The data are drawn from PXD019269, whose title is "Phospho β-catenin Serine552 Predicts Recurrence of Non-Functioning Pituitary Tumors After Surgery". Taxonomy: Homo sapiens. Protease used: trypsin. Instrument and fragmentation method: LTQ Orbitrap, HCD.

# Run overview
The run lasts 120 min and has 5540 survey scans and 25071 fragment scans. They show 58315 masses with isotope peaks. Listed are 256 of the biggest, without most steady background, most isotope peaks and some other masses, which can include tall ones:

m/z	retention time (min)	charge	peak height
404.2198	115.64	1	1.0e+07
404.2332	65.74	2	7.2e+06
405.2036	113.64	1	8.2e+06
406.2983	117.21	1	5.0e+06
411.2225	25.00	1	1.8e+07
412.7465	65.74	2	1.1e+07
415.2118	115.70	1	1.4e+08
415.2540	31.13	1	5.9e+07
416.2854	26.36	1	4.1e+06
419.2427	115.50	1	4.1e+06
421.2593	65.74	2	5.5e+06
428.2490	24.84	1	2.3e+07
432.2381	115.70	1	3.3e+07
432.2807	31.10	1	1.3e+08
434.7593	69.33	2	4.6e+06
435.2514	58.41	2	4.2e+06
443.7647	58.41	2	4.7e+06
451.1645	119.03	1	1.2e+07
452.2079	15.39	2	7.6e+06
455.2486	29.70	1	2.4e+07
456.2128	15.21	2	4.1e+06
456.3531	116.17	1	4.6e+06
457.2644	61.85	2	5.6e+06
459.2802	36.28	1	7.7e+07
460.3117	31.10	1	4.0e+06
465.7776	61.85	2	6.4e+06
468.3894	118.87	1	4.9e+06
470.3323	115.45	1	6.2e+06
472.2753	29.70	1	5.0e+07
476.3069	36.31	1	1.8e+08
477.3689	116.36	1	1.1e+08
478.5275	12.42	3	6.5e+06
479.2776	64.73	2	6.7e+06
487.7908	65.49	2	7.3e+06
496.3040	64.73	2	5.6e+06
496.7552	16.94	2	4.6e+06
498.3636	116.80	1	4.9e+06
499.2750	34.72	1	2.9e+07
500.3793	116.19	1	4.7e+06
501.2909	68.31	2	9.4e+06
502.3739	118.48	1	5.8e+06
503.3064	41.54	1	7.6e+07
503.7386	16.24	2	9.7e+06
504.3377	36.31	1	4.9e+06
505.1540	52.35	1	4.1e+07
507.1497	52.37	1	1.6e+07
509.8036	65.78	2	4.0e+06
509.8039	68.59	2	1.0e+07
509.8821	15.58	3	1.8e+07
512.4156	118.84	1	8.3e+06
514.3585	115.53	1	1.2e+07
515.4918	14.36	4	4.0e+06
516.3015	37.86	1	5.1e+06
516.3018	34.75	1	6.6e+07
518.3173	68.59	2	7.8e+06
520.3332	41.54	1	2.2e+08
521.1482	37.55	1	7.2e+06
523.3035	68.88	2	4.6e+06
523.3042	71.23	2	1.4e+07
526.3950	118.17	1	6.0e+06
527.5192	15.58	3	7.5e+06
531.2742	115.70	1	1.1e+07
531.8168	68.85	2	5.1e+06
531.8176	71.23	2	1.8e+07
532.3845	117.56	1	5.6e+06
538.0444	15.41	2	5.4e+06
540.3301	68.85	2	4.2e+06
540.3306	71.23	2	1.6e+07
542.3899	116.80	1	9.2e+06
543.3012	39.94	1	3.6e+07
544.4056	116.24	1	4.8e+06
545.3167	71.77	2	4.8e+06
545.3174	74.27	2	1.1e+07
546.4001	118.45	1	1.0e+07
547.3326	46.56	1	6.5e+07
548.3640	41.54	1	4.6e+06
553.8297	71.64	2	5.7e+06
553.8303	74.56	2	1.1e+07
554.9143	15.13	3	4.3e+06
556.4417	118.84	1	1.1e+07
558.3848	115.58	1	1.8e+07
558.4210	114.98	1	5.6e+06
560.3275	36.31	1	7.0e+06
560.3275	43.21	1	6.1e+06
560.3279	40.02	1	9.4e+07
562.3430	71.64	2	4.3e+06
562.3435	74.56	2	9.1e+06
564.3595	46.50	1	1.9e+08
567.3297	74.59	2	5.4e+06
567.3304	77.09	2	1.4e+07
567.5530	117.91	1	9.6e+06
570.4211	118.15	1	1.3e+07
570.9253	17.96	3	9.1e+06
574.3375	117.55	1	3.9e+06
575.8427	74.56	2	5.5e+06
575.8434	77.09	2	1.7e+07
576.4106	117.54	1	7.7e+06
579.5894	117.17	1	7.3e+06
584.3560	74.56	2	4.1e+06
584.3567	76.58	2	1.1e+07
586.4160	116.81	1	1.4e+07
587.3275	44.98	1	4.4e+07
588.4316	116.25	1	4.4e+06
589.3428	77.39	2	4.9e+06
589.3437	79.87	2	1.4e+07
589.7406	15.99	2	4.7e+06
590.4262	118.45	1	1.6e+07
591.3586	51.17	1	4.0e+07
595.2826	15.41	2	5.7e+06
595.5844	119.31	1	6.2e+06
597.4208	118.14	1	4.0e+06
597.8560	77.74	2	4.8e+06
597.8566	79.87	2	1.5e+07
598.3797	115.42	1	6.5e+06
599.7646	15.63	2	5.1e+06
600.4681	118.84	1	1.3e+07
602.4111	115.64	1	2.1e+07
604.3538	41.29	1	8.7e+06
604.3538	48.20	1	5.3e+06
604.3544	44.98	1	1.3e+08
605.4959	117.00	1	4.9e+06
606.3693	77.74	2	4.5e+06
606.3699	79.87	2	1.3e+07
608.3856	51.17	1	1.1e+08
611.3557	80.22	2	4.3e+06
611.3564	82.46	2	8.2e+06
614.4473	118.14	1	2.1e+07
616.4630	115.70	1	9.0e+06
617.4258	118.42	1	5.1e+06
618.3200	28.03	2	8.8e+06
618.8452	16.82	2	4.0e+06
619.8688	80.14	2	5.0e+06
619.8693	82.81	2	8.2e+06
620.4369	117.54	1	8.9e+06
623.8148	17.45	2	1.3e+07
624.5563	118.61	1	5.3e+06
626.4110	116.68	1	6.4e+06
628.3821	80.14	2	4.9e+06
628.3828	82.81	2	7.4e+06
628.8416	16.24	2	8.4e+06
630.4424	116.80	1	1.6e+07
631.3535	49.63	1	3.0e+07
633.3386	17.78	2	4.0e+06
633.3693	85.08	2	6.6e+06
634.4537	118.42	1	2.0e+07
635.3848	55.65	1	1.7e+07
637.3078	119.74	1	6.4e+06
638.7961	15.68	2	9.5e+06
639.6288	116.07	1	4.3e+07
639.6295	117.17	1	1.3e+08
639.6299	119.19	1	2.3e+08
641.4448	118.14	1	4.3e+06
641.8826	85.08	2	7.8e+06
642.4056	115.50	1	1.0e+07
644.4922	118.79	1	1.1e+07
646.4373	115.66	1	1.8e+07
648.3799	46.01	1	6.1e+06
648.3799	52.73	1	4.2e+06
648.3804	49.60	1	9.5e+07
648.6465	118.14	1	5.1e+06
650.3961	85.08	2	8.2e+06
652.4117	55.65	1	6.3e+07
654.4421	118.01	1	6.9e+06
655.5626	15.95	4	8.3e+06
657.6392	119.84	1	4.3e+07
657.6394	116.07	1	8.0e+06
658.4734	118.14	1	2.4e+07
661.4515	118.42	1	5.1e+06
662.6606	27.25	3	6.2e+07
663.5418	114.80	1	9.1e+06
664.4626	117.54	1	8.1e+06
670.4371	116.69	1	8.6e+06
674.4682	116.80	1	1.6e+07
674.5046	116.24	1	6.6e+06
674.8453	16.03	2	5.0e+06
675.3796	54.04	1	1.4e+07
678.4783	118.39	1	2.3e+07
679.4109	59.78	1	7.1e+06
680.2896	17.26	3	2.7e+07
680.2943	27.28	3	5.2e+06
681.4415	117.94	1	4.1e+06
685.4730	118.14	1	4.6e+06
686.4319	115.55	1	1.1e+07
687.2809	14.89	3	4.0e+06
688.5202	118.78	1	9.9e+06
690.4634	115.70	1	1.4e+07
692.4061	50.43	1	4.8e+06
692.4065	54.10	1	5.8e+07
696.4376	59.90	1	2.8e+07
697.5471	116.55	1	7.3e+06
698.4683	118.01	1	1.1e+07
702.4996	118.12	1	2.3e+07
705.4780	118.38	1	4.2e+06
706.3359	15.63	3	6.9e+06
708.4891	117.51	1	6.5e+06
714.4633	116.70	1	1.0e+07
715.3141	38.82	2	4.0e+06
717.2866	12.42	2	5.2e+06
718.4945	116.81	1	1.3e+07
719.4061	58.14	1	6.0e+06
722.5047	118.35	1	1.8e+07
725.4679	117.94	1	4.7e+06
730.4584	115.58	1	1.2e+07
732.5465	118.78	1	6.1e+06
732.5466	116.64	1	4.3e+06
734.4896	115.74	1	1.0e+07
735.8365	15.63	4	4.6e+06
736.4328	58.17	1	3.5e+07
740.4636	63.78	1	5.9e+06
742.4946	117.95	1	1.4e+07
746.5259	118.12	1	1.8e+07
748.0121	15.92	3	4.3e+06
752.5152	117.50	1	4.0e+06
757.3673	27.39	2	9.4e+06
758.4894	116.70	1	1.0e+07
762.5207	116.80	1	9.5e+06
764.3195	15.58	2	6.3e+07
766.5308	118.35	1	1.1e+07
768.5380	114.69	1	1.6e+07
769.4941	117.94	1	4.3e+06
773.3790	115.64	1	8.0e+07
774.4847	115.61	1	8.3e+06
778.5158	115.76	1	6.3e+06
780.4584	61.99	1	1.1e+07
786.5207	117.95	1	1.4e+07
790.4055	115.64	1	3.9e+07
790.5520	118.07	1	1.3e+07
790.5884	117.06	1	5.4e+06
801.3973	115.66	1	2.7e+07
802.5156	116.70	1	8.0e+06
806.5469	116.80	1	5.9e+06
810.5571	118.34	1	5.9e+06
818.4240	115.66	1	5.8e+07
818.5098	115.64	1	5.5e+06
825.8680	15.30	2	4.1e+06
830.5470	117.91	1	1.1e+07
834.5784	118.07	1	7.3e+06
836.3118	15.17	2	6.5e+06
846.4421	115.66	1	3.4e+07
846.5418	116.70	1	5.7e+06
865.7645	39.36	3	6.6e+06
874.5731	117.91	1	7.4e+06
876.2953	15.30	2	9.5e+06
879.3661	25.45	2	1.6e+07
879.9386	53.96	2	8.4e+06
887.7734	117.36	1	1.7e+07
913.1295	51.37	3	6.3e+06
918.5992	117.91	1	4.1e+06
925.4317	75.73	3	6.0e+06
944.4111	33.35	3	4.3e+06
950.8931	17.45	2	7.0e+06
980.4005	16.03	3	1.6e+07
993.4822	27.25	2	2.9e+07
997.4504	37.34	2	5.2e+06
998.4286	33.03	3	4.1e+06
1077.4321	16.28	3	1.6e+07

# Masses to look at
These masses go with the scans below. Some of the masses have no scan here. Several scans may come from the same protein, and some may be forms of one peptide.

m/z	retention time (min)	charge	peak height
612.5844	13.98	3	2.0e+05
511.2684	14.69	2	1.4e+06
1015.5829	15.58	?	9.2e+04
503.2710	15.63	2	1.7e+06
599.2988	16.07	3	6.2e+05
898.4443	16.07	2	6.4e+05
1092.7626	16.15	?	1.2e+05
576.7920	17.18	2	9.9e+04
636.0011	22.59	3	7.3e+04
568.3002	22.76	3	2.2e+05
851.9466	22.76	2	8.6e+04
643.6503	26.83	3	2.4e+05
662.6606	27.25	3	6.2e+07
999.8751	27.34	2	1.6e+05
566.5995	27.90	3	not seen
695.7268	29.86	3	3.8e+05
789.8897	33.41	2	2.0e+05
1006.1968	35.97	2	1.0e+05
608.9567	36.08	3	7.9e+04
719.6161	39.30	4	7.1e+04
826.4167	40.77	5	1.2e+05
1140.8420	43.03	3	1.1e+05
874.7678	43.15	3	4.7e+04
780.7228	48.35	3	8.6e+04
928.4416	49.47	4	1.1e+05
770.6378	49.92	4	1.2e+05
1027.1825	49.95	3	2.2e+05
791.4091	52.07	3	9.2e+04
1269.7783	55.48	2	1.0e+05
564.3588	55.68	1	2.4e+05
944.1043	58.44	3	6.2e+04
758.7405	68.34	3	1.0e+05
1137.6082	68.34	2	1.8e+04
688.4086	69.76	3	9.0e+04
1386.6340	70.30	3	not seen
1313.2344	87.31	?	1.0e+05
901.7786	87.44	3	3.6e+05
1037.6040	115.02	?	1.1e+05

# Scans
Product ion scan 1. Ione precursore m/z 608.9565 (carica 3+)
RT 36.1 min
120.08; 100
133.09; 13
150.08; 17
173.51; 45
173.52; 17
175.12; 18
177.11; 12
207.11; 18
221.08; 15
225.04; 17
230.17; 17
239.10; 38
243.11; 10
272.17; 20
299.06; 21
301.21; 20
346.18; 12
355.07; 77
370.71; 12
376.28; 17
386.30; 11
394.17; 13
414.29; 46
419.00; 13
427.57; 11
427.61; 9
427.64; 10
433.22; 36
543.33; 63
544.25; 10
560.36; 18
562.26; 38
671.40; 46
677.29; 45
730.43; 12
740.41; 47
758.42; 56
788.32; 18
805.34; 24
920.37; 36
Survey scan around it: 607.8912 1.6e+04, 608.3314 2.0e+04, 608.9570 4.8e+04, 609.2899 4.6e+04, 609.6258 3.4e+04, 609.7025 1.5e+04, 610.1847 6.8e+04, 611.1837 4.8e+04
Candidate sequences:
1. [TMT6plex]-AIEQSFDQDESGNR	99%
Ions assigned: 175.12 = y1, 346.18 = y3, 433.22 = y4, 562.26 = y5, 677.29 = y6, 805.34 = y7, 920.37 = y8, 301.21 = b1, 414.29 = b2, 543.33 = b3, 671.40 = b4, 758.42 = b5, 544.25 = y5-18, 788.32 = y7-17, 394.17 = y7-18(2+), 740.41 = b5-18, 386.30 = a2, 730.43 = a5, 120.08 = immonium F, 230.17 = whole tag

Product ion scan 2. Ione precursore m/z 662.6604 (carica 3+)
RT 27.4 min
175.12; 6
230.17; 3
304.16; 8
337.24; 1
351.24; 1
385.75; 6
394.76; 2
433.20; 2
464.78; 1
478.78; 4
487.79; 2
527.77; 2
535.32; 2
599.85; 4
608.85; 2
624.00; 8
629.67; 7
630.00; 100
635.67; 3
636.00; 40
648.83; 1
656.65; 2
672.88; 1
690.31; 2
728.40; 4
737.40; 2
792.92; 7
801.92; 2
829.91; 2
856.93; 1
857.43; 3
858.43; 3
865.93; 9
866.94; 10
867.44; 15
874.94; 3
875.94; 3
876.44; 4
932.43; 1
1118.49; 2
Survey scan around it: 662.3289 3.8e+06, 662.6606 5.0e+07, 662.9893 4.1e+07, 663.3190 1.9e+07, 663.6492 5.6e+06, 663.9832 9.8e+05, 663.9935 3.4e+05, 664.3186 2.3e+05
Candidate sequences:
1. [TMT6plex]-GGK[TMT6plex]S[Phospho]GELEQEEER	99%
Ions assigned: 175.12 = y1, 304.16 = y2, 433.20 = y3, 690.31 = y5, 932.43 = y7, 1118.49 = y9, 351.24 = b3(2+), 527.77 = b6(2+), 648.83 = b8(2+), 385.75 = b4-98(2+), 478.78 = b6-98(2+), 535.32 = b7-98(2+), 599.85 = b8-98(2+), 728.40 = b10-98(2+), 792.92 = b11-98(2+), 857.43 = b12-98(2+), 630.00 = precursor-98(3+), 656.65 = precursor-18(3+), 230.17 = whole tag

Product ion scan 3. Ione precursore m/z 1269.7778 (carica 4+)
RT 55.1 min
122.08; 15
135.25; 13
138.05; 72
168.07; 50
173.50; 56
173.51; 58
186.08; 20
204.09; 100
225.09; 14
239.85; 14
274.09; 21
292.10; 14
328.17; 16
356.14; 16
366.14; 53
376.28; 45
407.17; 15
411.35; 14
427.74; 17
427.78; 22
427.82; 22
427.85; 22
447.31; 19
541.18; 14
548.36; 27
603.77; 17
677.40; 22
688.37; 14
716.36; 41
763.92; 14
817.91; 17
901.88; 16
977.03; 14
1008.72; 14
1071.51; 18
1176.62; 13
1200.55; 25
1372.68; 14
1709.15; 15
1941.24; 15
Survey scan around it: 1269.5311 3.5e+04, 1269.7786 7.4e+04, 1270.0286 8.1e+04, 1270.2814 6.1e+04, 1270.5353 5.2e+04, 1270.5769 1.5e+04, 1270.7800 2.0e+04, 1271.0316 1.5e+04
Candidate sequences:
1. [TMT6plex]-VEEEPEEEPEETAEDTTEDTEQDEDEEMDVGTDEEEETAK[TMT6plex] at M+1	60%
2. none of these	40%
Ions assigned: 376.28 = y1, 447.31 = y2, 548.36 = y3, 677.40 = y4, 716.36 = b4, 1071.51 = b7, 1200.55 = b8, 688.37 = a4

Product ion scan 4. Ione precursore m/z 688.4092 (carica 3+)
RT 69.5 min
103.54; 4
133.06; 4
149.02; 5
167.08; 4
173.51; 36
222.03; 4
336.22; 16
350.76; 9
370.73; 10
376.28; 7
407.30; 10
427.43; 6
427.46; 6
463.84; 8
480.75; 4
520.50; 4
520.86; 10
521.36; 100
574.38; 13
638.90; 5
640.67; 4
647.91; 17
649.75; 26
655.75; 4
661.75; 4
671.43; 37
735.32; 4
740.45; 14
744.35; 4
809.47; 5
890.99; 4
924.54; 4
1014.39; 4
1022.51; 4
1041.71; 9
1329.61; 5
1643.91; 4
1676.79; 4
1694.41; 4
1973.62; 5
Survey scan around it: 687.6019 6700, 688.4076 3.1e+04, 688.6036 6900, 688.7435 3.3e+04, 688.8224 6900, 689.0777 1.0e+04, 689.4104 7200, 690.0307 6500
Candidate sequences:
1. [TMT6plex]-K[TMT6plex]LLLDPSS[Phospho]PPTK[TMT6plex]	98%
Ions assigned: 376.28 = y1, 574.38 = y3, 671.43 = y4, 336.22 = y4(2+), 1022.51 = y7, 350.76 = b2(2+), 407.30 = b3(2+), 463.84 = b4(2+), 1041.71 = b5, 521.36 = b5(2+), 740.45 = y5-98, 370.73 = y5-98(2+), 924.54 = y7-98, 647.91 = b8-98(2+), 655.75 = precursor-98(3+)

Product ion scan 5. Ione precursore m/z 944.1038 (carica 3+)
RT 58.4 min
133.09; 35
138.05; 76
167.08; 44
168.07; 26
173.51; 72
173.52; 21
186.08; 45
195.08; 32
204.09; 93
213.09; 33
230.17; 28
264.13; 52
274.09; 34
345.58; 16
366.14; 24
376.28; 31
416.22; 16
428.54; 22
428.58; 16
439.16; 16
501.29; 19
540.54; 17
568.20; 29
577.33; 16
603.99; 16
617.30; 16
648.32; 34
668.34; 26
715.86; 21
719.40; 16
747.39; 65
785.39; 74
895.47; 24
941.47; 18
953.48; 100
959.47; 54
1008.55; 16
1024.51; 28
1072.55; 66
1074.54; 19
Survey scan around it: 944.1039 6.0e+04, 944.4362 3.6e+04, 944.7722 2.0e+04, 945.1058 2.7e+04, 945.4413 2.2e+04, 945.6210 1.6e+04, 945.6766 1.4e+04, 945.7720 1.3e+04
Candidate sequences:
1. [TMT6plex]-AAEM[Oxidation]VPDLPS[Phospho]PPM[Oxidation]EAPAPASNPSGR	90%
Ions assigned: 416.22 = y4, 617.30 = y6, 785.39 = y8, 953.48 = y10, 1024.51 = y11, 501.29 = b3, 648.32 = b4, 747.39 = b5, 959.47 = b7, 1072.55 = b8, 895.47 = b7-64, 1008.55 = b8-64, 719.40 = a5, 230.17 = whole tag

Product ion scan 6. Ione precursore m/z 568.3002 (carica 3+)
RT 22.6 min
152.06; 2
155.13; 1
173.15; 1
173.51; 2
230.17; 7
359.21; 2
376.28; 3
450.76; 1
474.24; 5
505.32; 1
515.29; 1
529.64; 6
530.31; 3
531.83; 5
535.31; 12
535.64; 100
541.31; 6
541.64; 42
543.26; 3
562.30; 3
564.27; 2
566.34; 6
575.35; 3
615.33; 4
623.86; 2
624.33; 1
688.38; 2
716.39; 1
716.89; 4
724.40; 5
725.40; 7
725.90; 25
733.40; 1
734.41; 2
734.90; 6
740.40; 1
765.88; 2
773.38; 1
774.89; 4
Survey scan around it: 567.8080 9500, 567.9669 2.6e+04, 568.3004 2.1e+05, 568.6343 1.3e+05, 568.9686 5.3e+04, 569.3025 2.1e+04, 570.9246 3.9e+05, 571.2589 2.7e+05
Candidate sequences:
1. [TMT6plex]-EDS[Phospho]K[TMT6plex]EAEK[TMT6plex]	99%
Ions assigned: 376.28 = y1, 505.32 = y2, 531.83 = y5(2+), 615.33 = y6(2+), 359.21 = b1, 474.24 = b2, 564.27 = b5(2+), 688.38 = y4-17, 566.34 = y6-98(2+), 623.86 = y7-98(2+), 543.26 = b3-98, 450.76 = b4-98(2+), 515.29 = b5-98(2+), 535.64 = precursor-98(3+), 562.30 = precursor-18(3+), 230.17 = whole tag

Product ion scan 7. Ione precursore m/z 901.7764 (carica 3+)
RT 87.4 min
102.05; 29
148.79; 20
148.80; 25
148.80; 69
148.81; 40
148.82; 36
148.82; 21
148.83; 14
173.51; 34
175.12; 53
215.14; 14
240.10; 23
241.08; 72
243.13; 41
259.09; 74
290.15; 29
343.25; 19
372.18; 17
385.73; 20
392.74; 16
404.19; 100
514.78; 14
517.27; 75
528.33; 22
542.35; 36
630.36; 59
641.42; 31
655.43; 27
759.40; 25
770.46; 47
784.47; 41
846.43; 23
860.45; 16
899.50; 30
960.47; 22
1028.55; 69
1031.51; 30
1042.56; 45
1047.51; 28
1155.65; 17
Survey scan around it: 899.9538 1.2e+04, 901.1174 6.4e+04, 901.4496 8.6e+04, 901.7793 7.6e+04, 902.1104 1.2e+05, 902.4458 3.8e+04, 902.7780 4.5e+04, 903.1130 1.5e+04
Candidate sequences:
1. [TMT6plex]-LGQLEEELEEEQSNSELLNDR	99%
Ions assigned: 175.12 = y1, 290.15 = y2, 404.19 = y3, 517.27 = y4, 630.36 = y5, 759.40 = y6, 846.43 = y7, 960.47 = y8, 1047.51 = y9, 343.25 = b1, 528.33 = b3, 641.42 = b4, 770.46 = b5, 899.50 = b6, 1028.55 = b7, 215.14 = int(LE-28), 241.08 = int(EE-18), 243.13 = int(LE), 259.09 = int(EE), 372.18 = int(LEE), 102.05 = immonium E

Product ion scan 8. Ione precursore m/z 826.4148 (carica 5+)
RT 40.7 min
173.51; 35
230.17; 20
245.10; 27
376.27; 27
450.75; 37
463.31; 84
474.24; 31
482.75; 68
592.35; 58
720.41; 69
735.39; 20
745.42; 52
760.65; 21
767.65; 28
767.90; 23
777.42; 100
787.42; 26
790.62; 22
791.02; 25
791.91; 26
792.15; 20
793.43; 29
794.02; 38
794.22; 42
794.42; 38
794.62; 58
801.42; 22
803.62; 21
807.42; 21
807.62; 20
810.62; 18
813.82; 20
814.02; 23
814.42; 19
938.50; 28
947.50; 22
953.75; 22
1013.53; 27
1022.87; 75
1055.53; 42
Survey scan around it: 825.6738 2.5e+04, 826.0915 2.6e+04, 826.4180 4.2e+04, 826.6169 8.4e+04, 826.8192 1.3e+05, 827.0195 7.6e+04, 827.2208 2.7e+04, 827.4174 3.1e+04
Candidate sequences:
1. [TMT6plex]-EDS[Phospho]K[TMT6plex]EAEK[TMT6plex]SGEATDGARPQALPEPM[Oxidation]QESK[TMT6plex]	30%
2. [TMT6plex]-EDSK[TMT6plex]EAEK[TMT6plex]S[Phospho]GEATDGARPQALPEPM[Oxidation]QESK[TMT6plex]	20%
3. [TMT6plex]-EDSK[TMT6plex]EAEK[TMT6plex]SGEAT[Phospho]DGARPQALPEPM[Oxidation]QESK[TMT6plex]	10%
4. none of these	40%
The site of the modification is ambiguous.
Ions assigned for the first candidate: 376.27 = y1, 463.31 = y2, 592.35 = y3, 720.41 = y4, 482.75 = y6(2+), 474.24 = b2, 1055.53 = b23(3+), 450.75 = y6-64(2+), 791.91 = y12-17(2+), 230.17 = whole tag

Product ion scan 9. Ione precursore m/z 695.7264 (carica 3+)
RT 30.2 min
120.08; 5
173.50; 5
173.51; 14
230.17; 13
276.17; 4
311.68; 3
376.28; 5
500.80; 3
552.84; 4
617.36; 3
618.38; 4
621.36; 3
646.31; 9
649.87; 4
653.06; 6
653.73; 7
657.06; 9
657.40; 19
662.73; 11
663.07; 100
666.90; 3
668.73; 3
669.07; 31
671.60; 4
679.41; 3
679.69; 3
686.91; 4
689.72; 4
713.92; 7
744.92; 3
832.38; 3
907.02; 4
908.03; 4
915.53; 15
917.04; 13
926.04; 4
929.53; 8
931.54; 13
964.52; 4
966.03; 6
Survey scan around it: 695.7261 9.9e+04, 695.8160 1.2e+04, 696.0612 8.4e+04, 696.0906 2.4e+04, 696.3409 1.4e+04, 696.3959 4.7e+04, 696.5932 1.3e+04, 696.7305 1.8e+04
Candidate sequences:
1. [TMT6plex]-IRS[Phospho]SVEK[TMT6plex]ENQK[TMT6plex]	55%
2. [TMT6plex]-IRSS[Phospho]VEK[TMT6plex]ENQK[TMT6plex]	45%
The site of the modification is ambiguous.
Ions assigned for the first candidate: 376.28 = y1, 618.38 = y3, 552.84 = y5(2+), 617.36 = y6(2+), 666.90 = y7(2+), 744.92 = y9-98(2+), 663.07 = precursor-98(3+), 689.72 = precursor-18(3+), 230.17 = whole tag

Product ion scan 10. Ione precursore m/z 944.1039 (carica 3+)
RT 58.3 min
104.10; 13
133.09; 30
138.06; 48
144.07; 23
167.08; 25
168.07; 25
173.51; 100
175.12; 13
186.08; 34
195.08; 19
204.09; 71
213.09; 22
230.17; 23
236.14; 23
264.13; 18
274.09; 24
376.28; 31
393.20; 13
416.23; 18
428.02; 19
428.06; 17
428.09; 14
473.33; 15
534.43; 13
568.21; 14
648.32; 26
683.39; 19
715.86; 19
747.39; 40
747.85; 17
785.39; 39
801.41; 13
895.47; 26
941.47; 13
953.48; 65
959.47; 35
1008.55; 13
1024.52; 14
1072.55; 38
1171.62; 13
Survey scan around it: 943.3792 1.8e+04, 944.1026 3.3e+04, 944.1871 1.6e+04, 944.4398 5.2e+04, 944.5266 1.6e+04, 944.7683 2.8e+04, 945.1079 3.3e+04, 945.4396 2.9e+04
The same precursor as scan 5 and at about the same time. The peaks in common include that scan's b4, b5, b7, b8, y4, y8, y10 and y11.
Candidate sequences:
1. [TMT6plex]-AAEM[Oxidation]VPDLPS[Phospho]PPM[Oxidation]EAPAPASNPSGR	90%
Ions assigned: 175.12 = y1, 416.23 = y4, 785.39 = y8, 393.20 = y8(2+), 953.48 = y10, 1024.52 = y11, 747.85 = y15(2+), 648.32 = b4, 747.39 = b5, 959.47 = b7, 1072.55 = b8, 715.86 = y15-64(2+), 683.39 = b5-64, 895.47 = b7-64, 1008.55 = b8-64, 230.17 = whole tag

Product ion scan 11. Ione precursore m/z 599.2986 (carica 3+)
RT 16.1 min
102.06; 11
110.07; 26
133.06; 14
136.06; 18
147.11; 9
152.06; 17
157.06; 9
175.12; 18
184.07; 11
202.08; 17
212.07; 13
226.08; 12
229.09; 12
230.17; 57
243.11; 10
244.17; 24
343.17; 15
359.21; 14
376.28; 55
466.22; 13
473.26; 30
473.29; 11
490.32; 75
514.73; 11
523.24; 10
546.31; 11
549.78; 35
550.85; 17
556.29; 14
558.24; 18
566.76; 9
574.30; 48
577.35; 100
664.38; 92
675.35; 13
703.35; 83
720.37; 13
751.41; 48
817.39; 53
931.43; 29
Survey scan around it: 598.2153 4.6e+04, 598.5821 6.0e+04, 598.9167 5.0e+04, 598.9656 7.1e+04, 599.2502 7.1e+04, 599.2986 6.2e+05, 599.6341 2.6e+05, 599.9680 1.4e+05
Candidate sequences:
1. [TMT6plex]-ENTENNNSSSNK[TMT6plex]	99%
Ions assigned: 376.28 = y1, 490.32 = y2, 577.35 = y3, 664.38 = y4, 751.41 = y5, 359.21 = b1, 473.26 = b2, 574.30 = b3, 703.35 = b4, 817.39 = b5, 931.43 = b6, 473.29 = y2-17, 556.29 = b3-18, 546.31 = a3, 675.35 = a4, 184.07 = int(NS-18), 202.08 = int(NS), 229.09 = int(NN), 102.06 = immonium E, 230.17 = whole tag

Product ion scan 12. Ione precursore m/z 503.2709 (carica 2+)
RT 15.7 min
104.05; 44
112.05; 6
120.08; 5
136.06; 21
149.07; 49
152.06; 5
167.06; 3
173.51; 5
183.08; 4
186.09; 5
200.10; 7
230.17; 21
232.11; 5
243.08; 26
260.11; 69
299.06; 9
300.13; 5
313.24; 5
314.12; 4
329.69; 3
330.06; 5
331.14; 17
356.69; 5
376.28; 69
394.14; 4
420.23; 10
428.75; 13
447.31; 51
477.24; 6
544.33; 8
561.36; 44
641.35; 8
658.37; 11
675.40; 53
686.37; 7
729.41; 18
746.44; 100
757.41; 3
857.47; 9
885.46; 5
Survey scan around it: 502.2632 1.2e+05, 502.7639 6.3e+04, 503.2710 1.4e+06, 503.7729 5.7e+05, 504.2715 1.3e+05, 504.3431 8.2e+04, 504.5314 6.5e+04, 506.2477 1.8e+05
Candidate sequences:
1. MQANNAK[TMT6plex]	99%
Ions assigned: 376.28 = y1, 447.31 = y2, 561.36 = y3, 675.40 = y4, 746.44 = y5, 260.11 = b2, 331.14 = b3, 544.33 = y3-17, 658.37 = y4-17, 329.69 = y4-17(2+), 729.41 = y5-17, 857.47 = y6-17, 243.08 = b2-17, 314.12 = b3-17, 232.11 = a2, 186.09 = int(AN), 200.10 = int(QA), 300.13 = int(ANN), 104.05 = immonium M, 230.17 = whole tag

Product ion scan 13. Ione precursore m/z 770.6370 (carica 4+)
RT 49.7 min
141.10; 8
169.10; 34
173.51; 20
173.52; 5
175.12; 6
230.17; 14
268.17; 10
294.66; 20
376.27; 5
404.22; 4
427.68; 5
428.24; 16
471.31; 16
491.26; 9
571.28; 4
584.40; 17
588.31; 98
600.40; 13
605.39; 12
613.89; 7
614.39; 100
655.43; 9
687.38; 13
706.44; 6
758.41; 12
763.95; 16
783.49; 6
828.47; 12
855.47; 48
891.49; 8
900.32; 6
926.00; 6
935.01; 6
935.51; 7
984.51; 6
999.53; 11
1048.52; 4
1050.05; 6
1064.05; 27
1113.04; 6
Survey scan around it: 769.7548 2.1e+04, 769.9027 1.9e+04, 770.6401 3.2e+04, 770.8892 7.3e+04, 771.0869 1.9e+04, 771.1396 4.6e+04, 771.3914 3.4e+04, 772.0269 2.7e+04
Candidate sequences:
1. [TMT6plex]-AAVLAQSK[TMT6plex]PSDEGS[Phospho]SEEPAVPSGTAR	75%
2. [TMT6plex]-AAVLAQSK[TMT6plex]PSDEGSS[Phospho]EEPAVPSGTAR	20%
The site of the modification is ambiguous.
Ions assigned for the first candidate: 175.12 = y1, 404.22 = y4, 491.26 = y5, 588.31 = y6, 294.66 = y6(2+), 687.38 = y7, 758.41 = y8, 855.47 = y9, 428.24 = y9(2+), 984.51 = y10, 471.31 = b3, 584.40 = b4, 655.43 = b5, 783.49 = b6, 614.39 = b8(2+), 706.44 = b10(2+), 763.95 = b11(2+), 828.47 = b12(2+), 1048.52 = b16(2+), 1113.04 = b17(2+), 571.28 = y6-17, 605.39 = b8-18(2+), 891.49 = b14-98(2+), 935.01 = b15-98(2+), 999.53 = b16-98(2+), 1064.05 = b17-98(2+), 141.10 = int(PA-28), 169.10 = int(PA), 268.17 = int(PAV), 230.17 = whole tag, 935.51 = b15-98(2+) M+1

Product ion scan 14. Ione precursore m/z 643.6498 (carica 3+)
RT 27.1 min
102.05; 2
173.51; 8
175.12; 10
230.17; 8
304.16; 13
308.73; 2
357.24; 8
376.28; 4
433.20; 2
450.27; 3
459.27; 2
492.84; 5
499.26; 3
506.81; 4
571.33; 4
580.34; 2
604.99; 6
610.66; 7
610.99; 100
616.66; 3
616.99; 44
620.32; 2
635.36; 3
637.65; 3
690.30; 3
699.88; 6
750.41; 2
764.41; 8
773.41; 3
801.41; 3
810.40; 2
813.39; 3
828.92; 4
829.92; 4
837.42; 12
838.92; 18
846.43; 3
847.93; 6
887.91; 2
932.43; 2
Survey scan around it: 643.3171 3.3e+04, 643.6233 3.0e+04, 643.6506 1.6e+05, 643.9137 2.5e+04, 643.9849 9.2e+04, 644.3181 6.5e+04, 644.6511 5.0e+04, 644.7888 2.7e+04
Compared with scan 2, this peptide measures about 57.03 Da lighter. Recurring here: that scan's y1, y2, y3, y5 and y7. Shifted by that mass, divided by the ion's charge: scan 2's b6(2+) to 499.26 (b5(2+) here), b8(2+) to 620.32 (b7(2+) here).
Candidate sequences:
1. [TMT6plex]-GK[TMT6plex]S[Phospho]GELEQEEER	99%
Ions assigned: 175.12 = y1, 304.16 = y2, 433.20 = y3, 690.30 = y5, 932.43 = y7, 499.26 = b5(2+), 620.32 = b7(2+), 813.39 = b10(2+), 357.24 = b3-98(2+), 450.27 = b5-98(2+), 506.81 = b6-98(2+), 571.33 = b7-98(2+), 635.36 = b8-98(2+), 699.88 = b9-98(2+), 764.41 = b10-98(2+), 828.92 = b11-98(2+), 610.99 = precursor-98(3+), 637.65 = precursor-18(3+), 102.05 = immonium E, 230.17 = whole tag

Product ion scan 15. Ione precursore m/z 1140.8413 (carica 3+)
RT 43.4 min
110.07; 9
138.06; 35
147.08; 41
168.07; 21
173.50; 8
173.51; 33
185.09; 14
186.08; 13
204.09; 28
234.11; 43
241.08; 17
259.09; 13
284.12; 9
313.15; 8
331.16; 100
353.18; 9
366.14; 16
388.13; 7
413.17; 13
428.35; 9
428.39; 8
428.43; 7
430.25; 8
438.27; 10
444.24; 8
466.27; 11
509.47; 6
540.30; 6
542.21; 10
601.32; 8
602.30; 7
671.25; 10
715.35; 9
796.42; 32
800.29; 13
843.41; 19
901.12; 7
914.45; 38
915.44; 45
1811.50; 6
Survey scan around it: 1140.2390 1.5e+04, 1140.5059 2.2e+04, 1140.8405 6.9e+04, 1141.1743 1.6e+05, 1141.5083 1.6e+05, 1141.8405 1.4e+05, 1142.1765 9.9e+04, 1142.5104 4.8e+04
Candidate sequences:
1. [TMT6plex]-AEGNNQAPGEEEEEEEEATNTHPPASLPSQ	90%
Ions assigned: 147.08 = y1, 234.11 = y2, 331.16 = y3, 444.24 = y4, 796.42 = y8, 430.25 = b2, 601.32 = b4, 715.35 = b5, 843.41 = b6, 914.45 = b7, 313.15 = y3-18, 185.09 = int(PS), 241.08 = int(EE-18), 259.09 = int(EE), 284.12 = int(PGE), 353.18 = int(PPAS), 388.13 = int(EEE), 413.17 = int(PGEE), 466.27 = int(PPASL), 542.21 = int(PGEEE), 671.25 = int(PGEEEE), 110.07 = immonium H

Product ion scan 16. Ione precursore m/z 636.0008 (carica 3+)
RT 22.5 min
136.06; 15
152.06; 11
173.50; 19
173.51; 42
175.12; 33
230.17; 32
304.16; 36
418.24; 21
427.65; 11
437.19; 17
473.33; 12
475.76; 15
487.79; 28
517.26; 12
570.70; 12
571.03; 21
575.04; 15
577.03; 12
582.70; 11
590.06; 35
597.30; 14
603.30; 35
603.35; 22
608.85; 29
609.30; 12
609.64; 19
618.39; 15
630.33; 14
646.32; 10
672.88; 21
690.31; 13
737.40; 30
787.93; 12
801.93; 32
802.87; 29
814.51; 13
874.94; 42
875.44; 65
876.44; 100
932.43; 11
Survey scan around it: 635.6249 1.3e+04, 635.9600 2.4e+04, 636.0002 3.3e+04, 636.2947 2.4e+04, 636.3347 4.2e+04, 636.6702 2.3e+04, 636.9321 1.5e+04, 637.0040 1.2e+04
Compared with scan 2, this peptide measures about 79.98 Da lighter. Recurring here: that scan's y1, y2, y5 and y7. Moved by the same mass, divided by the ion's charge: scan 2's b6(2+) to 487.79, b8(2+) to 608.85.
Candidate sequences:
1. [TMT6plex]-GGK[TMT6plex]SGELEQEEER	98%
Ions assigned: 175.12 = y1, 304.16 = y2, 690.31 = y5, 932.43 = y7, 487.79 = b6(2+), 608.85 = b8(2+), 672.88 = b9(2+), 737.40 = b10(2+), 801.93 = b11(2+), 630.33 = precursor-17(3+), 230.17 = whole tag

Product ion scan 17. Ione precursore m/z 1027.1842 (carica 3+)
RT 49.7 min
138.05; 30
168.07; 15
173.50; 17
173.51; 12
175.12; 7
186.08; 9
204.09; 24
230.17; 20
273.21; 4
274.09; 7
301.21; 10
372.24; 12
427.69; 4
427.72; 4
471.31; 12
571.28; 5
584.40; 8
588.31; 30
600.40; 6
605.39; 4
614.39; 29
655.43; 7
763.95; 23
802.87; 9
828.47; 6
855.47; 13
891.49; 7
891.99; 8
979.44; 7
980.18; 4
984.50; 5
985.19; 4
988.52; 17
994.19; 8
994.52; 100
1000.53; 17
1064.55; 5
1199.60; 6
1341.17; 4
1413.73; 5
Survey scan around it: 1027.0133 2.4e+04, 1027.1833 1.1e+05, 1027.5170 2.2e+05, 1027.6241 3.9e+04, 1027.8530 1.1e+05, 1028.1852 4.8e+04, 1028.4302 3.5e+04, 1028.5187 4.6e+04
Candidate sequences:
1. [TMT6plex]-AAVLAQSK[TMT6plex]PSDEGS[Phospho]SEEPAVPSGTAR	85%
2. [TMT6plex]-AAVLAQSK[TMT6plex]PSDEGSS[Phospho]EEPAVPSGTAR	15%
The site of the modification is ambiguous.
Ions assigned for the first candidate: 175.12 = y1, 588.31 = y6, 855.47 = y9, 984.50 = y10, 301.21 = b1, 372.24 = b2, 471.31 = b3, 584.40 = b4, 655.43 = b5, 614.39 = b8(2+), 763.95 = b11(2+), 828.47 = b12(2+), 571.28 = y6-17, 1199.60 = y22-98(2+), 1341.17 = y25-98(2+), 605.39 = b8-18(2+), 891.49 = b14-98(2+), 273.21 = a1, 994.52 = precursor-98(3+), 230.17 = whole tag, 891.99 = b14-98(2+) M+1

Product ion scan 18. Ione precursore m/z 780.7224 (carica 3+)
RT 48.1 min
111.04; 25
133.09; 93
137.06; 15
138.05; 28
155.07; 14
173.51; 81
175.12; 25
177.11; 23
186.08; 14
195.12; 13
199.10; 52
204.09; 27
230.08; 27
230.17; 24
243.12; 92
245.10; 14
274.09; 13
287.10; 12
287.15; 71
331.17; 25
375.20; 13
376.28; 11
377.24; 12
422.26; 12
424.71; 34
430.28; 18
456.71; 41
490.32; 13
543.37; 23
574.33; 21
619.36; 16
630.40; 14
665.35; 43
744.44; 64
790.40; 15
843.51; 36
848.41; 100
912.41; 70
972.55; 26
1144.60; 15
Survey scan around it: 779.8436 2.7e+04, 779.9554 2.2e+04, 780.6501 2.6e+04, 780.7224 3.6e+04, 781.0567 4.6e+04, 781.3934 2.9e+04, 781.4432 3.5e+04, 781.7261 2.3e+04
Candidate sequences:
1. [TMT6plex]-SLLSNVEGDNAVPM[Oxidation]QHNNR	90%
2. [TMT6plex]-SLLSNVEGDNAVP[Oxidation]MQHNNR	5%
The site of the modification is ambiguous.
Ions assigned for the first candidate: 175.12 = y1, 912.41 = y7, 456.71 = y7(2+), 430.28 = b2, 543.37 = b3, 630.40 = b4, 744.44 = b5, 843.51 = b6, 972.55 = b7, 1144.60 = b9, 848.41 = y7-64, 424.71 = y7-64(2+), 287.10 = int(GDN), 230.17 = whole tag

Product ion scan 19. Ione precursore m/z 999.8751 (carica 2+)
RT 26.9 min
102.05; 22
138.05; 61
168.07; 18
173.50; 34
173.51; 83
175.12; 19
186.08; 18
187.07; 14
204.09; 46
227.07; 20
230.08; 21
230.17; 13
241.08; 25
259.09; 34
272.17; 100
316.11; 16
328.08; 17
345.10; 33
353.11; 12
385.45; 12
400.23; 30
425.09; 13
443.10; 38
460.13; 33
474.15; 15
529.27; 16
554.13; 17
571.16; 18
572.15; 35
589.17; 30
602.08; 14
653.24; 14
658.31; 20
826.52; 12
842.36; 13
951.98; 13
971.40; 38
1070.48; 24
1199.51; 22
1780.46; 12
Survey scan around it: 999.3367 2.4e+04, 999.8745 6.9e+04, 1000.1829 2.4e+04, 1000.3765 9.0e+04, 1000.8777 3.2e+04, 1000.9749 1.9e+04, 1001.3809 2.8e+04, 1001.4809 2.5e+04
Candidate sequences:
1. [Acetyl]-SDNDDIEVES[Phospho]DEEQPR	99%
Ions assigned: 175.12 = y1, 272.17 = y2, 400.23 = y3, 529.27 = y4, 658.31 = y5, 474.15 = b4, 589.17 = b5, 842.36 = y7-98, 971.40 = y8-98, 1070.48 = y9-98, 1199.51 = y10-98, 227.07 = b2-18, 571.16 = b5-18, 572.15 = b5-17, 102.05 = a1, 230.08 = int(DN), 241.08 = int(EE-18), 259.09 = int(EE), 345.10 = int(DND), 460.13 = int(DNDD)

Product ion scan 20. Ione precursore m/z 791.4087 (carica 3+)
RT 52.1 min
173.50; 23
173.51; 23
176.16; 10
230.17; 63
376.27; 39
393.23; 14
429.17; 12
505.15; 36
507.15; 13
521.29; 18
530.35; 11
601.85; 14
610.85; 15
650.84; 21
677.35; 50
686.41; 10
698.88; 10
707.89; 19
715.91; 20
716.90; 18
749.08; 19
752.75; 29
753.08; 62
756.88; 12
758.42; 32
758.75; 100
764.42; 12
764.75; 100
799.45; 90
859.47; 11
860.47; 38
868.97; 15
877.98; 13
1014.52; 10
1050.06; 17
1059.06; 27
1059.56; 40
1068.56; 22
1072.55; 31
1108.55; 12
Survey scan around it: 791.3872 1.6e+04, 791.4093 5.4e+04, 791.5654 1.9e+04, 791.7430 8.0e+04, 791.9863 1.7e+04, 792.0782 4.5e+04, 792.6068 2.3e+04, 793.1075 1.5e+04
Candidate sequences:
1. [TMT6plex]-YQSS[Phospho]PAK[TMT6plex]PDSSFYK[TMT6plex]	85%
2. [TMT6plex]-YQS[Phospho]SPAK[TMT6plex]PDSSFYK[TMT6plex]	10%
The site of the modification is ambiguous.
Ions assigned for the first candidate: 376.27 = y1, 686.41 = y3, 860.47 = y5, 1072.55 = y7, 799.45 = y10(2+), 393.23 = b1, 521.29 = b2, 650.84 = b7(2+), 756.88 = b9(2+), 677.35 = b4-98, 601.85 = b7-98(2+), 707.89 = b9-98(2+), 758.75 = precursor-98(3+), 230.17 = whole tag

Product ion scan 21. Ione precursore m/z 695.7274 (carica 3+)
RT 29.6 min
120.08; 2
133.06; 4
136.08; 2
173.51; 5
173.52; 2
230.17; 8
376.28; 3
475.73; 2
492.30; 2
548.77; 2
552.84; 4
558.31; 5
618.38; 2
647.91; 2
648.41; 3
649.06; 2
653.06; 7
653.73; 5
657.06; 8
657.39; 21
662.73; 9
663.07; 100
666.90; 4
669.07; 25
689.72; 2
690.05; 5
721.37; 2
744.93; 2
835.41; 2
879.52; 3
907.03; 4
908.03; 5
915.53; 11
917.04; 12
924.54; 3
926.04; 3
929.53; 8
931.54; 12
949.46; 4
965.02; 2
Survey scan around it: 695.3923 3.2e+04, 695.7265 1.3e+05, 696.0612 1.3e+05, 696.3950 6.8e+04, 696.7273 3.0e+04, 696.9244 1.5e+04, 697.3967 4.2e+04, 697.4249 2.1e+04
Candidate sequences:
1. [TMT6plex]-IRS[Phospho]SVEK[TMT6plex]ENQK[TMT6plex]	50%
2. [TMT6plex]-IRSS[Phospho]VEK[TMT6plex]ENQK[TMT6plex]	45%
The site of the modification is ambiguous.
Ions assigned for the first candidate: 376.28 = y1, 618.38 = y3, 552.84 = y5(2+), 666.90 = y7(2+), 744.93 = y9-98(2+), 835.41 = b5-17, 663.07 = precursor-98(3+), 689.72 = precursor-18(3+), 690.05 = precursor-17(3+), 230.17 = whole tag

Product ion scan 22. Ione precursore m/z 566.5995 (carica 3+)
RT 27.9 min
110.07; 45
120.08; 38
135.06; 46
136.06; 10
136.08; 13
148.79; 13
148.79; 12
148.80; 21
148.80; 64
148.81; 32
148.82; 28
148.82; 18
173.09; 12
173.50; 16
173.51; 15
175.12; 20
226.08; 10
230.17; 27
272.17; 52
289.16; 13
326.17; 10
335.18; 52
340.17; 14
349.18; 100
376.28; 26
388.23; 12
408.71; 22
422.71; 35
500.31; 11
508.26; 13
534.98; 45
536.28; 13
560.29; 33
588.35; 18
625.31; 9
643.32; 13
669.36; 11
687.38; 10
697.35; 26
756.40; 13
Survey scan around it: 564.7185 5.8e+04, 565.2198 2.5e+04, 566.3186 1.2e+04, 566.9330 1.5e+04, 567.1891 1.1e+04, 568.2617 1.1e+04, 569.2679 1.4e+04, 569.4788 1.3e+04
Candidate sequences:
1. [TMT6plex]-EGGSHFINTSS[Phospho]PR	80%
2. [TMT6plex]-EGGSHFINTS[Phospho]SPR	15%
3. [TMT6plex]-EGGSHFINT[Phospho]SSPR	5%
The site of the modification is ambiguous.
Ions assigned for the first candidate: 175.12 = y1, 272.17 = y2, 560.29 = b4, 697.35 = b5, 349.18 = b5(2+), 422.71 = b6(2+), 536.28 = b8(2+), 643.32 = y6-98, 756.40 = y7-98, 340.17 = b5-18(2+), 669.36 = a5, 110.07 = immonium H, 120.08 = immonium F, 230.17 = whole tag

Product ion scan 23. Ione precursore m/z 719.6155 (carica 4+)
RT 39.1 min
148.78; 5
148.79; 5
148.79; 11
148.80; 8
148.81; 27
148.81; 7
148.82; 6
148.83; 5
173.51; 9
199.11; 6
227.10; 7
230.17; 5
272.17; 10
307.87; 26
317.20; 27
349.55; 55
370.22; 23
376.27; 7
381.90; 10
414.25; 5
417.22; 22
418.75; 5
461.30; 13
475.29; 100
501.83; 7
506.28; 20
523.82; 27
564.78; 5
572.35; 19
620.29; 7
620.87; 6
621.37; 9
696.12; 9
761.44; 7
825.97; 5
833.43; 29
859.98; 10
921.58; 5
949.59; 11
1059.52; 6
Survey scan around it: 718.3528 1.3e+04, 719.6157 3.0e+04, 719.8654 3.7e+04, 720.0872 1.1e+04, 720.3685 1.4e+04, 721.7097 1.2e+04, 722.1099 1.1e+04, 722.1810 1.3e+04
Candidate sequences:
1. [TMT6plex]-RPGAQPLPPPPPSQS[Phospho]PEPTEPHPR	95%
Ions assigned: 272.17 = y2, 506.28 = y4, 833.43 = y7, 417.22 = y7(2+), 1059.52 = y9, 370.22 = b5(2+), 418.75 = b6(2+), 949.59 = b7, 475.29 = b7(2+), 523.82 = b8(2+), 572.35 = b9(2+), 620.87 = b10(2+), 761.44 = b13(2+), 564.78 = y10-98(2+), 859.98 = b15-98(2+), 921.58 = a7, 199.11 = int(PT), 227.10 = int(PE), 230.17 = whole tag, 621.37 = b10(2+) M+1

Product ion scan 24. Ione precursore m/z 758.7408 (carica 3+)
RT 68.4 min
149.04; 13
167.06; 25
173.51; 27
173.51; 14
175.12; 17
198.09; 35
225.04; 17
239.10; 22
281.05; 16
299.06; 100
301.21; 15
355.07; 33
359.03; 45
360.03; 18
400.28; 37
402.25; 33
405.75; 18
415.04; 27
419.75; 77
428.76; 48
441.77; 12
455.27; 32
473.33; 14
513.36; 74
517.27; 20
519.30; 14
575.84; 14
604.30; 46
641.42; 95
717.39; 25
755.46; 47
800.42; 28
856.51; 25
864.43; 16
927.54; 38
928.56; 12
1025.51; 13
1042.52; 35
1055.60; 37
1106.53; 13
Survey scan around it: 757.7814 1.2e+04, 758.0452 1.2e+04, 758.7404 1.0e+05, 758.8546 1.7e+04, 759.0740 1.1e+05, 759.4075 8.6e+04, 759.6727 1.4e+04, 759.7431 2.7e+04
Candidate sequences:
1. [TMT6plex]-AVLQNTAQINQM[Oxidation]LSDLNR	99%
Ions assigned: 175.12 = y1, 402.25 = y3, 517.27 = y4, 604.30 = y5, 717.39 = y6, 864.43 = y7, 1106.53 = y9, 301.21 = b1, 400.28 = b2, 513.36 = b3, 641.42 = b4, 755.46 = b5, 856.51 = b6, 927.54 = b7, 1055.60 = b8, 800.42 = y7-64, 1042.52 = y9-64

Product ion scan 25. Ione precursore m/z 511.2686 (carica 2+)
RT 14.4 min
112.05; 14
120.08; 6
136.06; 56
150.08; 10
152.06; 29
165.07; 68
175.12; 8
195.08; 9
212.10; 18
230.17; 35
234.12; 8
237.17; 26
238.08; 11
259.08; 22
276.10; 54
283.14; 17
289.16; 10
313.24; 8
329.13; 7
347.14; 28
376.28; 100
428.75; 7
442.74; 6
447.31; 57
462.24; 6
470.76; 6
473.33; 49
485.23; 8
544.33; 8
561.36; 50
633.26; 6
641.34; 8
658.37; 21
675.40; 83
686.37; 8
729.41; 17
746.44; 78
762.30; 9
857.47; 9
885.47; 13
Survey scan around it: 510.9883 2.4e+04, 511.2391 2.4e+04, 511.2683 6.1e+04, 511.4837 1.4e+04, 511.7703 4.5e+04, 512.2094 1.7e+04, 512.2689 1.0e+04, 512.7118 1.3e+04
Relative to scan 12, the neutral mass is about 16.00 Da heavier. Shared peaks include scan 12's y1, y2, y3, y4 and y5. Shifted by that mass: scan 12's b2 to 276.10, b3 to 347.14.
Candidate sequences:
1. M[Oxidation]QANNAK[TMT6plex]	99%
Ions assigned: 376.28 = y1, 447.31 = y2, 561.36 = y3, 675.40 = y4, 746.44 = y5, 276.10 = b2, 347.14 = b3, 544.33 = y3-17, 658.37 = y4-17, 729.41 = y5-17, 857.47 = y6-17, 212.10 = b2-64, 259.08 = b2-17, 283.14 = b3-64, 329.13 = b3-18, 230.17 = whole tag

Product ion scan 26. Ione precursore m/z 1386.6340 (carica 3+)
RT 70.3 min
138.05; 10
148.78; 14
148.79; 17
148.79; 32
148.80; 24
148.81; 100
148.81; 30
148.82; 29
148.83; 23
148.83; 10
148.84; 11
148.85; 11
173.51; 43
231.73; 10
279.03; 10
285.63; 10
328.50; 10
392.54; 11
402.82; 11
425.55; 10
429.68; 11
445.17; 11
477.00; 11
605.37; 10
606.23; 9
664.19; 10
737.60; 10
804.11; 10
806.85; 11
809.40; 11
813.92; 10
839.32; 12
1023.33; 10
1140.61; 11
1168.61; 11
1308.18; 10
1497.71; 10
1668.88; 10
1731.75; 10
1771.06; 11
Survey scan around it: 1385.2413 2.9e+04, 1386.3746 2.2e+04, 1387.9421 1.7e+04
Candidate sequences: unknown

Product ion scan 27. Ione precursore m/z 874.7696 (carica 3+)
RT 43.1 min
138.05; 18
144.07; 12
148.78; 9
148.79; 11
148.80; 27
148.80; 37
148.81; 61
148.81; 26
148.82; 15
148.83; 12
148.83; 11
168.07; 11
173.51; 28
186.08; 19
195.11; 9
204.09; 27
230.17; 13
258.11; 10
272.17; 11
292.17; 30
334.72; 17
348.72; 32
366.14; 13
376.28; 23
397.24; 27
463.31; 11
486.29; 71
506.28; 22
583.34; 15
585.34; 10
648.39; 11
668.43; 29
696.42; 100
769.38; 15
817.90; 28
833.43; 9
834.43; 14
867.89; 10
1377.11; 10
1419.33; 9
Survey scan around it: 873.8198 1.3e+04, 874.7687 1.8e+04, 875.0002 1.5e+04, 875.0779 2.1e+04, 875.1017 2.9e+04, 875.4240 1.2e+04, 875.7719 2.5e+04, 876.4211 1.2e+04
Relative to scan 23, this peptide measures about 253.15 Da lighter. Recurring here: that scan's y2, y4 and y7.
Candidate sequences:
1. [TMT6plex]-GAQPLPPPPPSQS[Phospho]PEPTEPHPR	70%
2. [TMT6plex]-GAQPLPPPPPS[Phospho]QSPEPTEPHPR	20%
3. none of these	10%
The site of the modification is ambiguous.
Ions assigned for the first candidate: 272.17 = y2, 506.28 = y4, 833.43 = y7, 486.29 = b3, 583.34 = b4, 696.42 = b5, 769.38 = y14-98(2+), 817.90 = y15-98(2+), 668.43 = a5, 230.17 = whole tag

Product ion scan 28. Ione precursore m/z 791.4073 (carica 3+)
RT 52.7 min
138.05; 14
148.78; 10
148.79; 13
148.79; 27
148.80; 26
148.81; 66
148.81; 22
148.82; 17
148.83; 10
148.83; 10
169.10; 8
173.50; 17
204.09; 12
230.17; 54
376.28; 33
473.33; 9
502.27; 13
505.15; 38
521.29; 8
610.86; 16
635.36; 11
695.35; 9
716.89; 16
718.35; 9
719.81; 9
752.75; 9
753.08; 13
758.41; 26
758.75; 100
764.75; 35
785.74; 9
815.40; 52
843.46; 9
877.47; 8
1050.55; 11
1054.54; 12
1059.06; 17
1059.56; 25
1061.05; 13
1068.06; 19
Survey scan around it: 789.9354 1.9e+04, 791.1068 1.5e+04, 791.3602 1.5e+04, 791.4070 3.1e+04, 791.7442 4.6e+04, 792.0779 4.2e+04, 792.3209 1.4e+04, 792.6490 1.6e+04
Candidate sequences:
1. [TMT6plex]-YQSSPAK[TMT6plex]PDSS[Phospho]FYK[TMT6plex]	45%
2. [TMT6plex]-YQSSPAK[TMT6plex]PDS[Phospho]SFYK[TMT6plex]	40%
3. none of these	15%
The site of the modification is ambiguous.
Ions assigned for the first candidate: 376.28 = y1, 521.29 = b2, 695.35 = b4, 610.86 = b7(2+), 716.89 = b9(2+), 1054.54 = y7-98, 877.47 = y12-98(2+), 758.75 = precursor-98(3+), 785.74 = precursor-17(3+), 230.17 = whole tag

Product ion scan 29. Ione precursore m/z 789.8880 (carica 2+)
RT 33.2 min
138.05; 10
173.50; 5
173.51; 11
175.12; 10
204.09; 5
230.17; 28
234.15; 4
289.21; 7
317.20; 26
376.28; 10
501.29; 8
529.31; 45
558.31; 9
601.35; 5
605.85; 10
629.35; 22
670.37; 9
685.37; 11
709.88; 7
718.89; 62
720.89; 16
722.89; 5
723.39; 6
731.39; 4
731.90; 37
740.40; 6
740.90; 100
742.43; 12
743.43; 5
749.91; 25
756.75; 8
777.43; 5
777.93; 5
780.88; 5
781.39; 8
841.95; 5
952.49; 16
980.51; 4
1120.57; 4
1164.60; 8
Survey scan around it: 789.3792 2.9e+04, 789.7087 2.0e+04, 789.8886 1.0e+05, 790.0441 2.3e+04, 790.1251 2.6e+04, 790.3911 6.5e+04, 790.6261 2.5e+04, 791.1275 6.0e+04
Candidate sequences:
1. [TMT6plex]-SPSPSPTS[Phospho]PGSLR	85%
2. none of these	15%
Ions assigned: 175.12 = y1, 529.31 = y5, 317.20 = b1, 501.29 = b3, 685.37 = b5, 980.51 = y10-98, 1164.60 = y12-98, 952.49 = b8-98, 289.21 = a1, 740.90 = precursor-98(2+), 780.88 = precursor-18(2+), 230.17 = whole tag, 781.39 = precursor-18(2+) M+1

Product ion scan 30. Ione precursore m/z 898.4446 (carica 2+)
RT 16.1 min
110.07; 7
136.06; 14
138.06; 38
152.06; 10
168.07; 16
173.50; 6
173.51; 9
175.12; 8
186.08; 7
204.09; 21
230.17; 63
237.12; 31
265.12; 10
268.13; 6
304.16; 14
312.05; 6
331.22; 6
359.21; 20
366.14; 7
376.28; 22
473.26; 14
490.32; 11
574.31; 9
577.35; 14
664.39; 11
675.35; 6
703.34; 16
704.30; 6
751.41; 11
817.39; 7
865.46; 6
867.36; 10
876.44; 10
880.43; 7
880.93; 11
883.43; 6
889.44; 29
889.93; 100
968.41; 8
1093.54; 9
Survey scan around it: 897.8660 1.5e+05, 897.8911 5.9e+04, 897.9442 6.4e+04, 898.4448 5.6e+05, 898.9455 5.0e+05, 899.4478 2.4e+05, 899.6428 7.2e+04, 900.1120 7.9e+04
Same neutral mass as scan 11, in a different charge state and at about the same time. The peaks in common include scan 11's b3, b4, b5, y1, y2, y3, y4 and y5.
Candidate sequences:
1. [TMT6plex]-ENTENNNSSSNK[TMT6plex]	99%
Ions assigned: 376.28 = y1, 490.32 = y2, 577.35 = y3, 664.39 = y4, 751.41 = y5, 865.46 = y6, 1093.54 = y8, 359.21 = b1, 473.26 = b2, 574.31 = b3, 703.34 = b4, 817.39 = b5, 331.22 = a1, 675.35 = a4, 889.44 = precursor-18(2+), 889.93 = precursor-17(2+), 230.17 = whole tag

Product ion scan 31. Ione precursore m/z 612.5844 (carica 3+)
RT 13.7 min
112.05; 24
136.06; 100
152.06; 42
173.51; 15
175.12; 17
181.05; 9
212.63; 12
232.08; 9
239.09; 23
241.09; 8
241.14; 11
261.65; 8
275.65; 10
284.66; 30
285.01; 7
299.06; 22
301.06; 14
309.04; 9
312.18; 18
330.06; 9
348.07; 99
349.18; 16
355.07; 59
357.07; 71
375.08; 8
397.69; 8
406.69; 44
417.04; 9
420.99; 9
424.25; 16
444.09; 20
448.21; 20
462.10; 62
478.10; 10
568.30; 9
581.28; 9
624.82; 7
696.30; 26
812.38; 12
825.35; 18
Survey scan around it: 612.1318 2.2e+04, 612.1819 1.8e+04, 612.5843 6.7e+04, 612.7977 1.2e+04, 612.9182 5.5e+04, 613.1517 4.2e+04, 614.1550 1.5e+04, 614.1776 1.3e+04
Candidate sequences:
1. [TMT6plex]-GHGSEDTEDS[Phospho]AEHR	98%
Ions assigned: 175.12 = y1, 312.18 = y2, 424.25 = b2, 212.63 = b2(2+), 241.14 = b3(2+), 568.30 = b4, 284.66 = b4(2+), 349.18 = b5(2+), 812.38 = b6, 406.69 = b6(2+), 581.28 = y5-98, 696.30 = y6-98, 825.35 = y7-98, 275.65 = b4-18(2+), 397.69 = b6-18(2+), 448.21 = b7-18(2+)

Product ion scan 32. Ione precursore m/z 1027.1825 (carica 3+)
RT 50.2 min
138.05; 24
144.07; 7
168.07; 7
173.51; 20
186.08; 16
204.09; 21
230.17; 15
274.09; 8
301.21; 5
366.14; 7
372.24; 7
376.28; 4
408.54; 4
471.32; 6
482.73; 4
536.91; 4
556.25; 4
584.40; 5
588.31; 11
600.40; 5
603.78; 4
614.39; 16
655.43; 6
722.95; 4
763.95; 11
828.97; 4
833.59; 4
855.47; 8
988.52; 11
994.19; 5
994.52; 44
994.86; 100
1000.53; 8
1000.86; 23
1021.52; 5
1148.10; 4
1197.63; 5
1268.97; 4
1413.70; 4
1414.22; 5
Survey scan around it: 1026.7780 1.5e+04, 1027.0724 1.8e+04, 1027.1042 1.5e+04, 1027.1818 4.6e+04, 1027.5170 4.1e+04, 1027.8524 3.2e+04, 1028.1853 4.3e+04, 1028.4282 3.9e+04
Same precursor as scan 17. A modification may sit on another residue here, which would move the fragments between the two sites. Shared peaks include that scan's b2, b3, b4, b5, b8(2+), b11(2+), y6 and y9.
Candidate sequences:
1. [TMT6plex]-AAVLAQSK[TMT6plex]PSDEGSS[Phospho]EEPAVPSGTAR	50%
2. [TMT6plex]-AAVLAQSK[TMT6plex]PSDEGS[Phospho]SEEPAVPSGTAR	35%
The site of the modification is ambiguous.
Ions assigned for the first candidate: 588.31 = y6, 855.47 = y9, 301.21 = b1, 372.24 = b2, 471.32 = b3, 584.40 = b4, 655.43 = b5, 614.39 = b8(2+), 763.95 = b11(2+), 1148.10 = b19-98(2+), 1197.63 = b20-98(2+), 994.52 = precursor-98(3+), 230.17 = whole tag, 994.86 = precursor-98(3+) M+1

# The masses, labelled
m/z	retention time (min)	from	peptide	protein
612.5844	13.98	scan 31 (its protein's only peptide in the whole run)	[TMT6plex]-GHGSEDTEDS[Phospho]AEHR	HRC (rests on one peptide)
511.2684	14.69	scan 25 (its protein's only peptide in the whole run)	M[Oxidation]QANNAK[TMT6plex]	RPL29 (rests on one peptide)
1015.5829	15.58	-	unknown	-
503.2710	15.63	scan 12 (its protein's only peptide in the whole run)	MQANNAK[TMT6plex]	RPL29 (rests on one peptide)
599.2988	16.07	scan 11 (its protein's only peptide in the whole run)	[TMT6plex]-ENTENNNSSSNK[TMT6plex]	SIX1 (rests on one peptide)
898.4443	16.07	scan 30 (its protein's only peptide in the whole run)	[TMT6plex]-ENTENNNSSSNK[TMT6plex]	SIX1 (rests on one peptide)
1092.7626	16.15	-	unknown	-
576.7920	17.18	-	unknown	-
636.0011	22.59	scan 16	[TMT6plex]-GGK[TMT6plex]SGELEQEEER	CHGA
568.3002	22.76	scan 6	[TMT6plex]-EDS[Phospho]K[TMT6plex]EAEK[TMT6plex]	CHGA
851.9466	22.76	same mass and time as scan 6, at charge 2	[TMT6plex]-EDS[Phospho]K[TMT6plex]EAEK[TMT6plex]	CHGA
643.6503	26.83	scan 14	[TMT6plex]-GK[TMT6plex]S[Phospho]GELEQEEER	CHGA
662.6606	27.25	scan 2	[TMT6plex]-GGK[TMT6plex]S[Phospho]GELEQEEER	CHGA
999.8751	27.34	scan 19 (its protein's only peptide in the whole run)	[Acetyl]-SDNDDIEVES[Phospho]DEEQPR	MAX (rests on one peptide)
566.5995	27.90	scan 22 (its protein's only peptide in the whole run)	[TMT6plex]-EGGSHFINTSS[Phospho]PR (site uncertain)	TBL1X (rests on one peptide)
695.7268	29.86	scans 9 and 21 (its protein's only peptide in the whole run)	[TMT6plex]-IRS[Phospho]SVEK[TMT6plex]ENQK[TMT6plex] (site uncertain)	PPIG (rests on one peptide)
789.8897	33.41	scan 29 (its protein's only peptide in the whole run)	[TMT6plex]-SPSPSPTS[Phospho]PGSLR	DCLK1 (rests on one peptide)
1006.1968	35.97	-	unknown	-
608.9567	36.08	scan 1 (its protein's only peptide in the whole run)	[TMT6plex]-AIEQSFDQDESGNR	STX2 (rests on one peptide)
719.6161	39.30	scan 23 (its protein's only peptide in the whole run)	[TMT6plex]-RPGAQPLPPPPPSQS[Phospho]PEPTEPHPR	MBD1 (rests on one peptide)
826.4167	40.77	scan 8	[TMT6plex]-EDS[Phospho]K[TMT6plex]EAEK[TMT6plex]SGEATDGARPQALPEPM[Oxidation]QESK[TMT6plex] (only a guess)	CHGA, if the peptide is right
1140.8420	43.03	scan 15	[TMT6plex]-AEGNNQAPGEEEEEEEEATNTHPPASLPSQ	CHGA
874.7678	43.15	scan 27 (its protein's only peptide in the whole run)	[TMT6plex]-GAQPLPPPPPSQS[Phospho]PEPTEPHPR (site uncertain)	MBD1 (rests on one peptide)
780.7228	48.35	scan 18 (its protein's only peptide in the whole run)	[TMT6plex]-SLLSNVEGDNAVPM[Oxidation]QHNNR (site uncertain)	CA1 (rests on one peptide)
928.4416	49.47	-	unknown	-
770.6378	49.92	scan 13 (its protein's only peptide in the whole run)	[TMT6plex]-AAVLAQSK[TMT6plex]PSDEGS[Phospho]SEEPAVPSGTAR (site uncertain)	ARHGAP36 (rests on one peptide)
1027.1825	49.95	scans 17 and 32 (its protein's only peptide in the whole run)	[TMT6plex]-AAVLAQSK[TMT6plex]PSDEGS[Phospho]SEEPAVPSGTAR (site uncertain)	ARHGAP36 (rests on one peptide)
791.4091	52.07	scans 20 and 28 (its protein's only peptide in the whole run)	[TMT6plex]-YQSS[Phospho]PAK[TMT6plex]PDSSFYK[TMT6plex] (site uncertain)	SLC4A1 (rests on one peptide)
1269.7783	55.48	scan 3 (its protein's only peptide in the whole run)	[TMT6plex]-VEEEPEEEPEETAEDTTEDTEQDEDEEMDVGTDEEEETAK[TMT6plex] at M+1 (uncertain)	HSP90B1, if the peptide is right (rests on one peptide)
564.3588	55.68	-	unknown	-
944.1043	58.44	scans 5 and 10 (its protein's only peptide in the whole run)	[TMT6plex]-AAEM[Oxidation]VPDLPS[Phospho]PPM[Oxidation]EAPAPASNPSGR	TOM1L2 (rests on one peptide)
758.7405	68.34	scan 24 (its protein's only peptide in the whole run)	[TMT6plex]-AVLQNTAQINQM[Oxidation]LSDLNR	RFX1 (rests on one peptide)
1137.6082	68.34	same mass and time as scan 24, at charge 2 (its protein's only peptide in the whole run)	[TMT6plex]-AVLQNTAQINQM[Oxidation]LSDLNR	RFX1 (rests on one peptide)
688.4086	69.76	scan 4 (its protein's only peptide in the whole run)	[TMT6plex]-K[TMT6plex]LLLDPSS[Phospho]PPTK[TMT6plex]	LAMTOR1 (rests on one peptide)
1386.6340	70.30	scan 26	unknown	-
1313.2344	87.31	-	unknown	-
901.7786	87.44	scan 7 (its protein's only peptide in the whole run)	[TMT6plex]-LGQLEEELEEEQSNSELLNDR	MYH14 (rests on one peptide)
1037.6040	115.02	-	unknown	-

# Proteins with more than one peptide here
- Scans 2, 6, 14, 15 and 16: 4 peptides of Chromogranin-A (CHGA, P10645). These scans cover residues 134-141, 163-192 and 319-331 of its 457 residues. Scan 8 may belong here too.
- Scans 23 and 27: 2 peptides of Methyl-CpG-binding domain protein 1 (MBD1, Q9UIS9). These scans cover residues 283-306 of its 605 residues.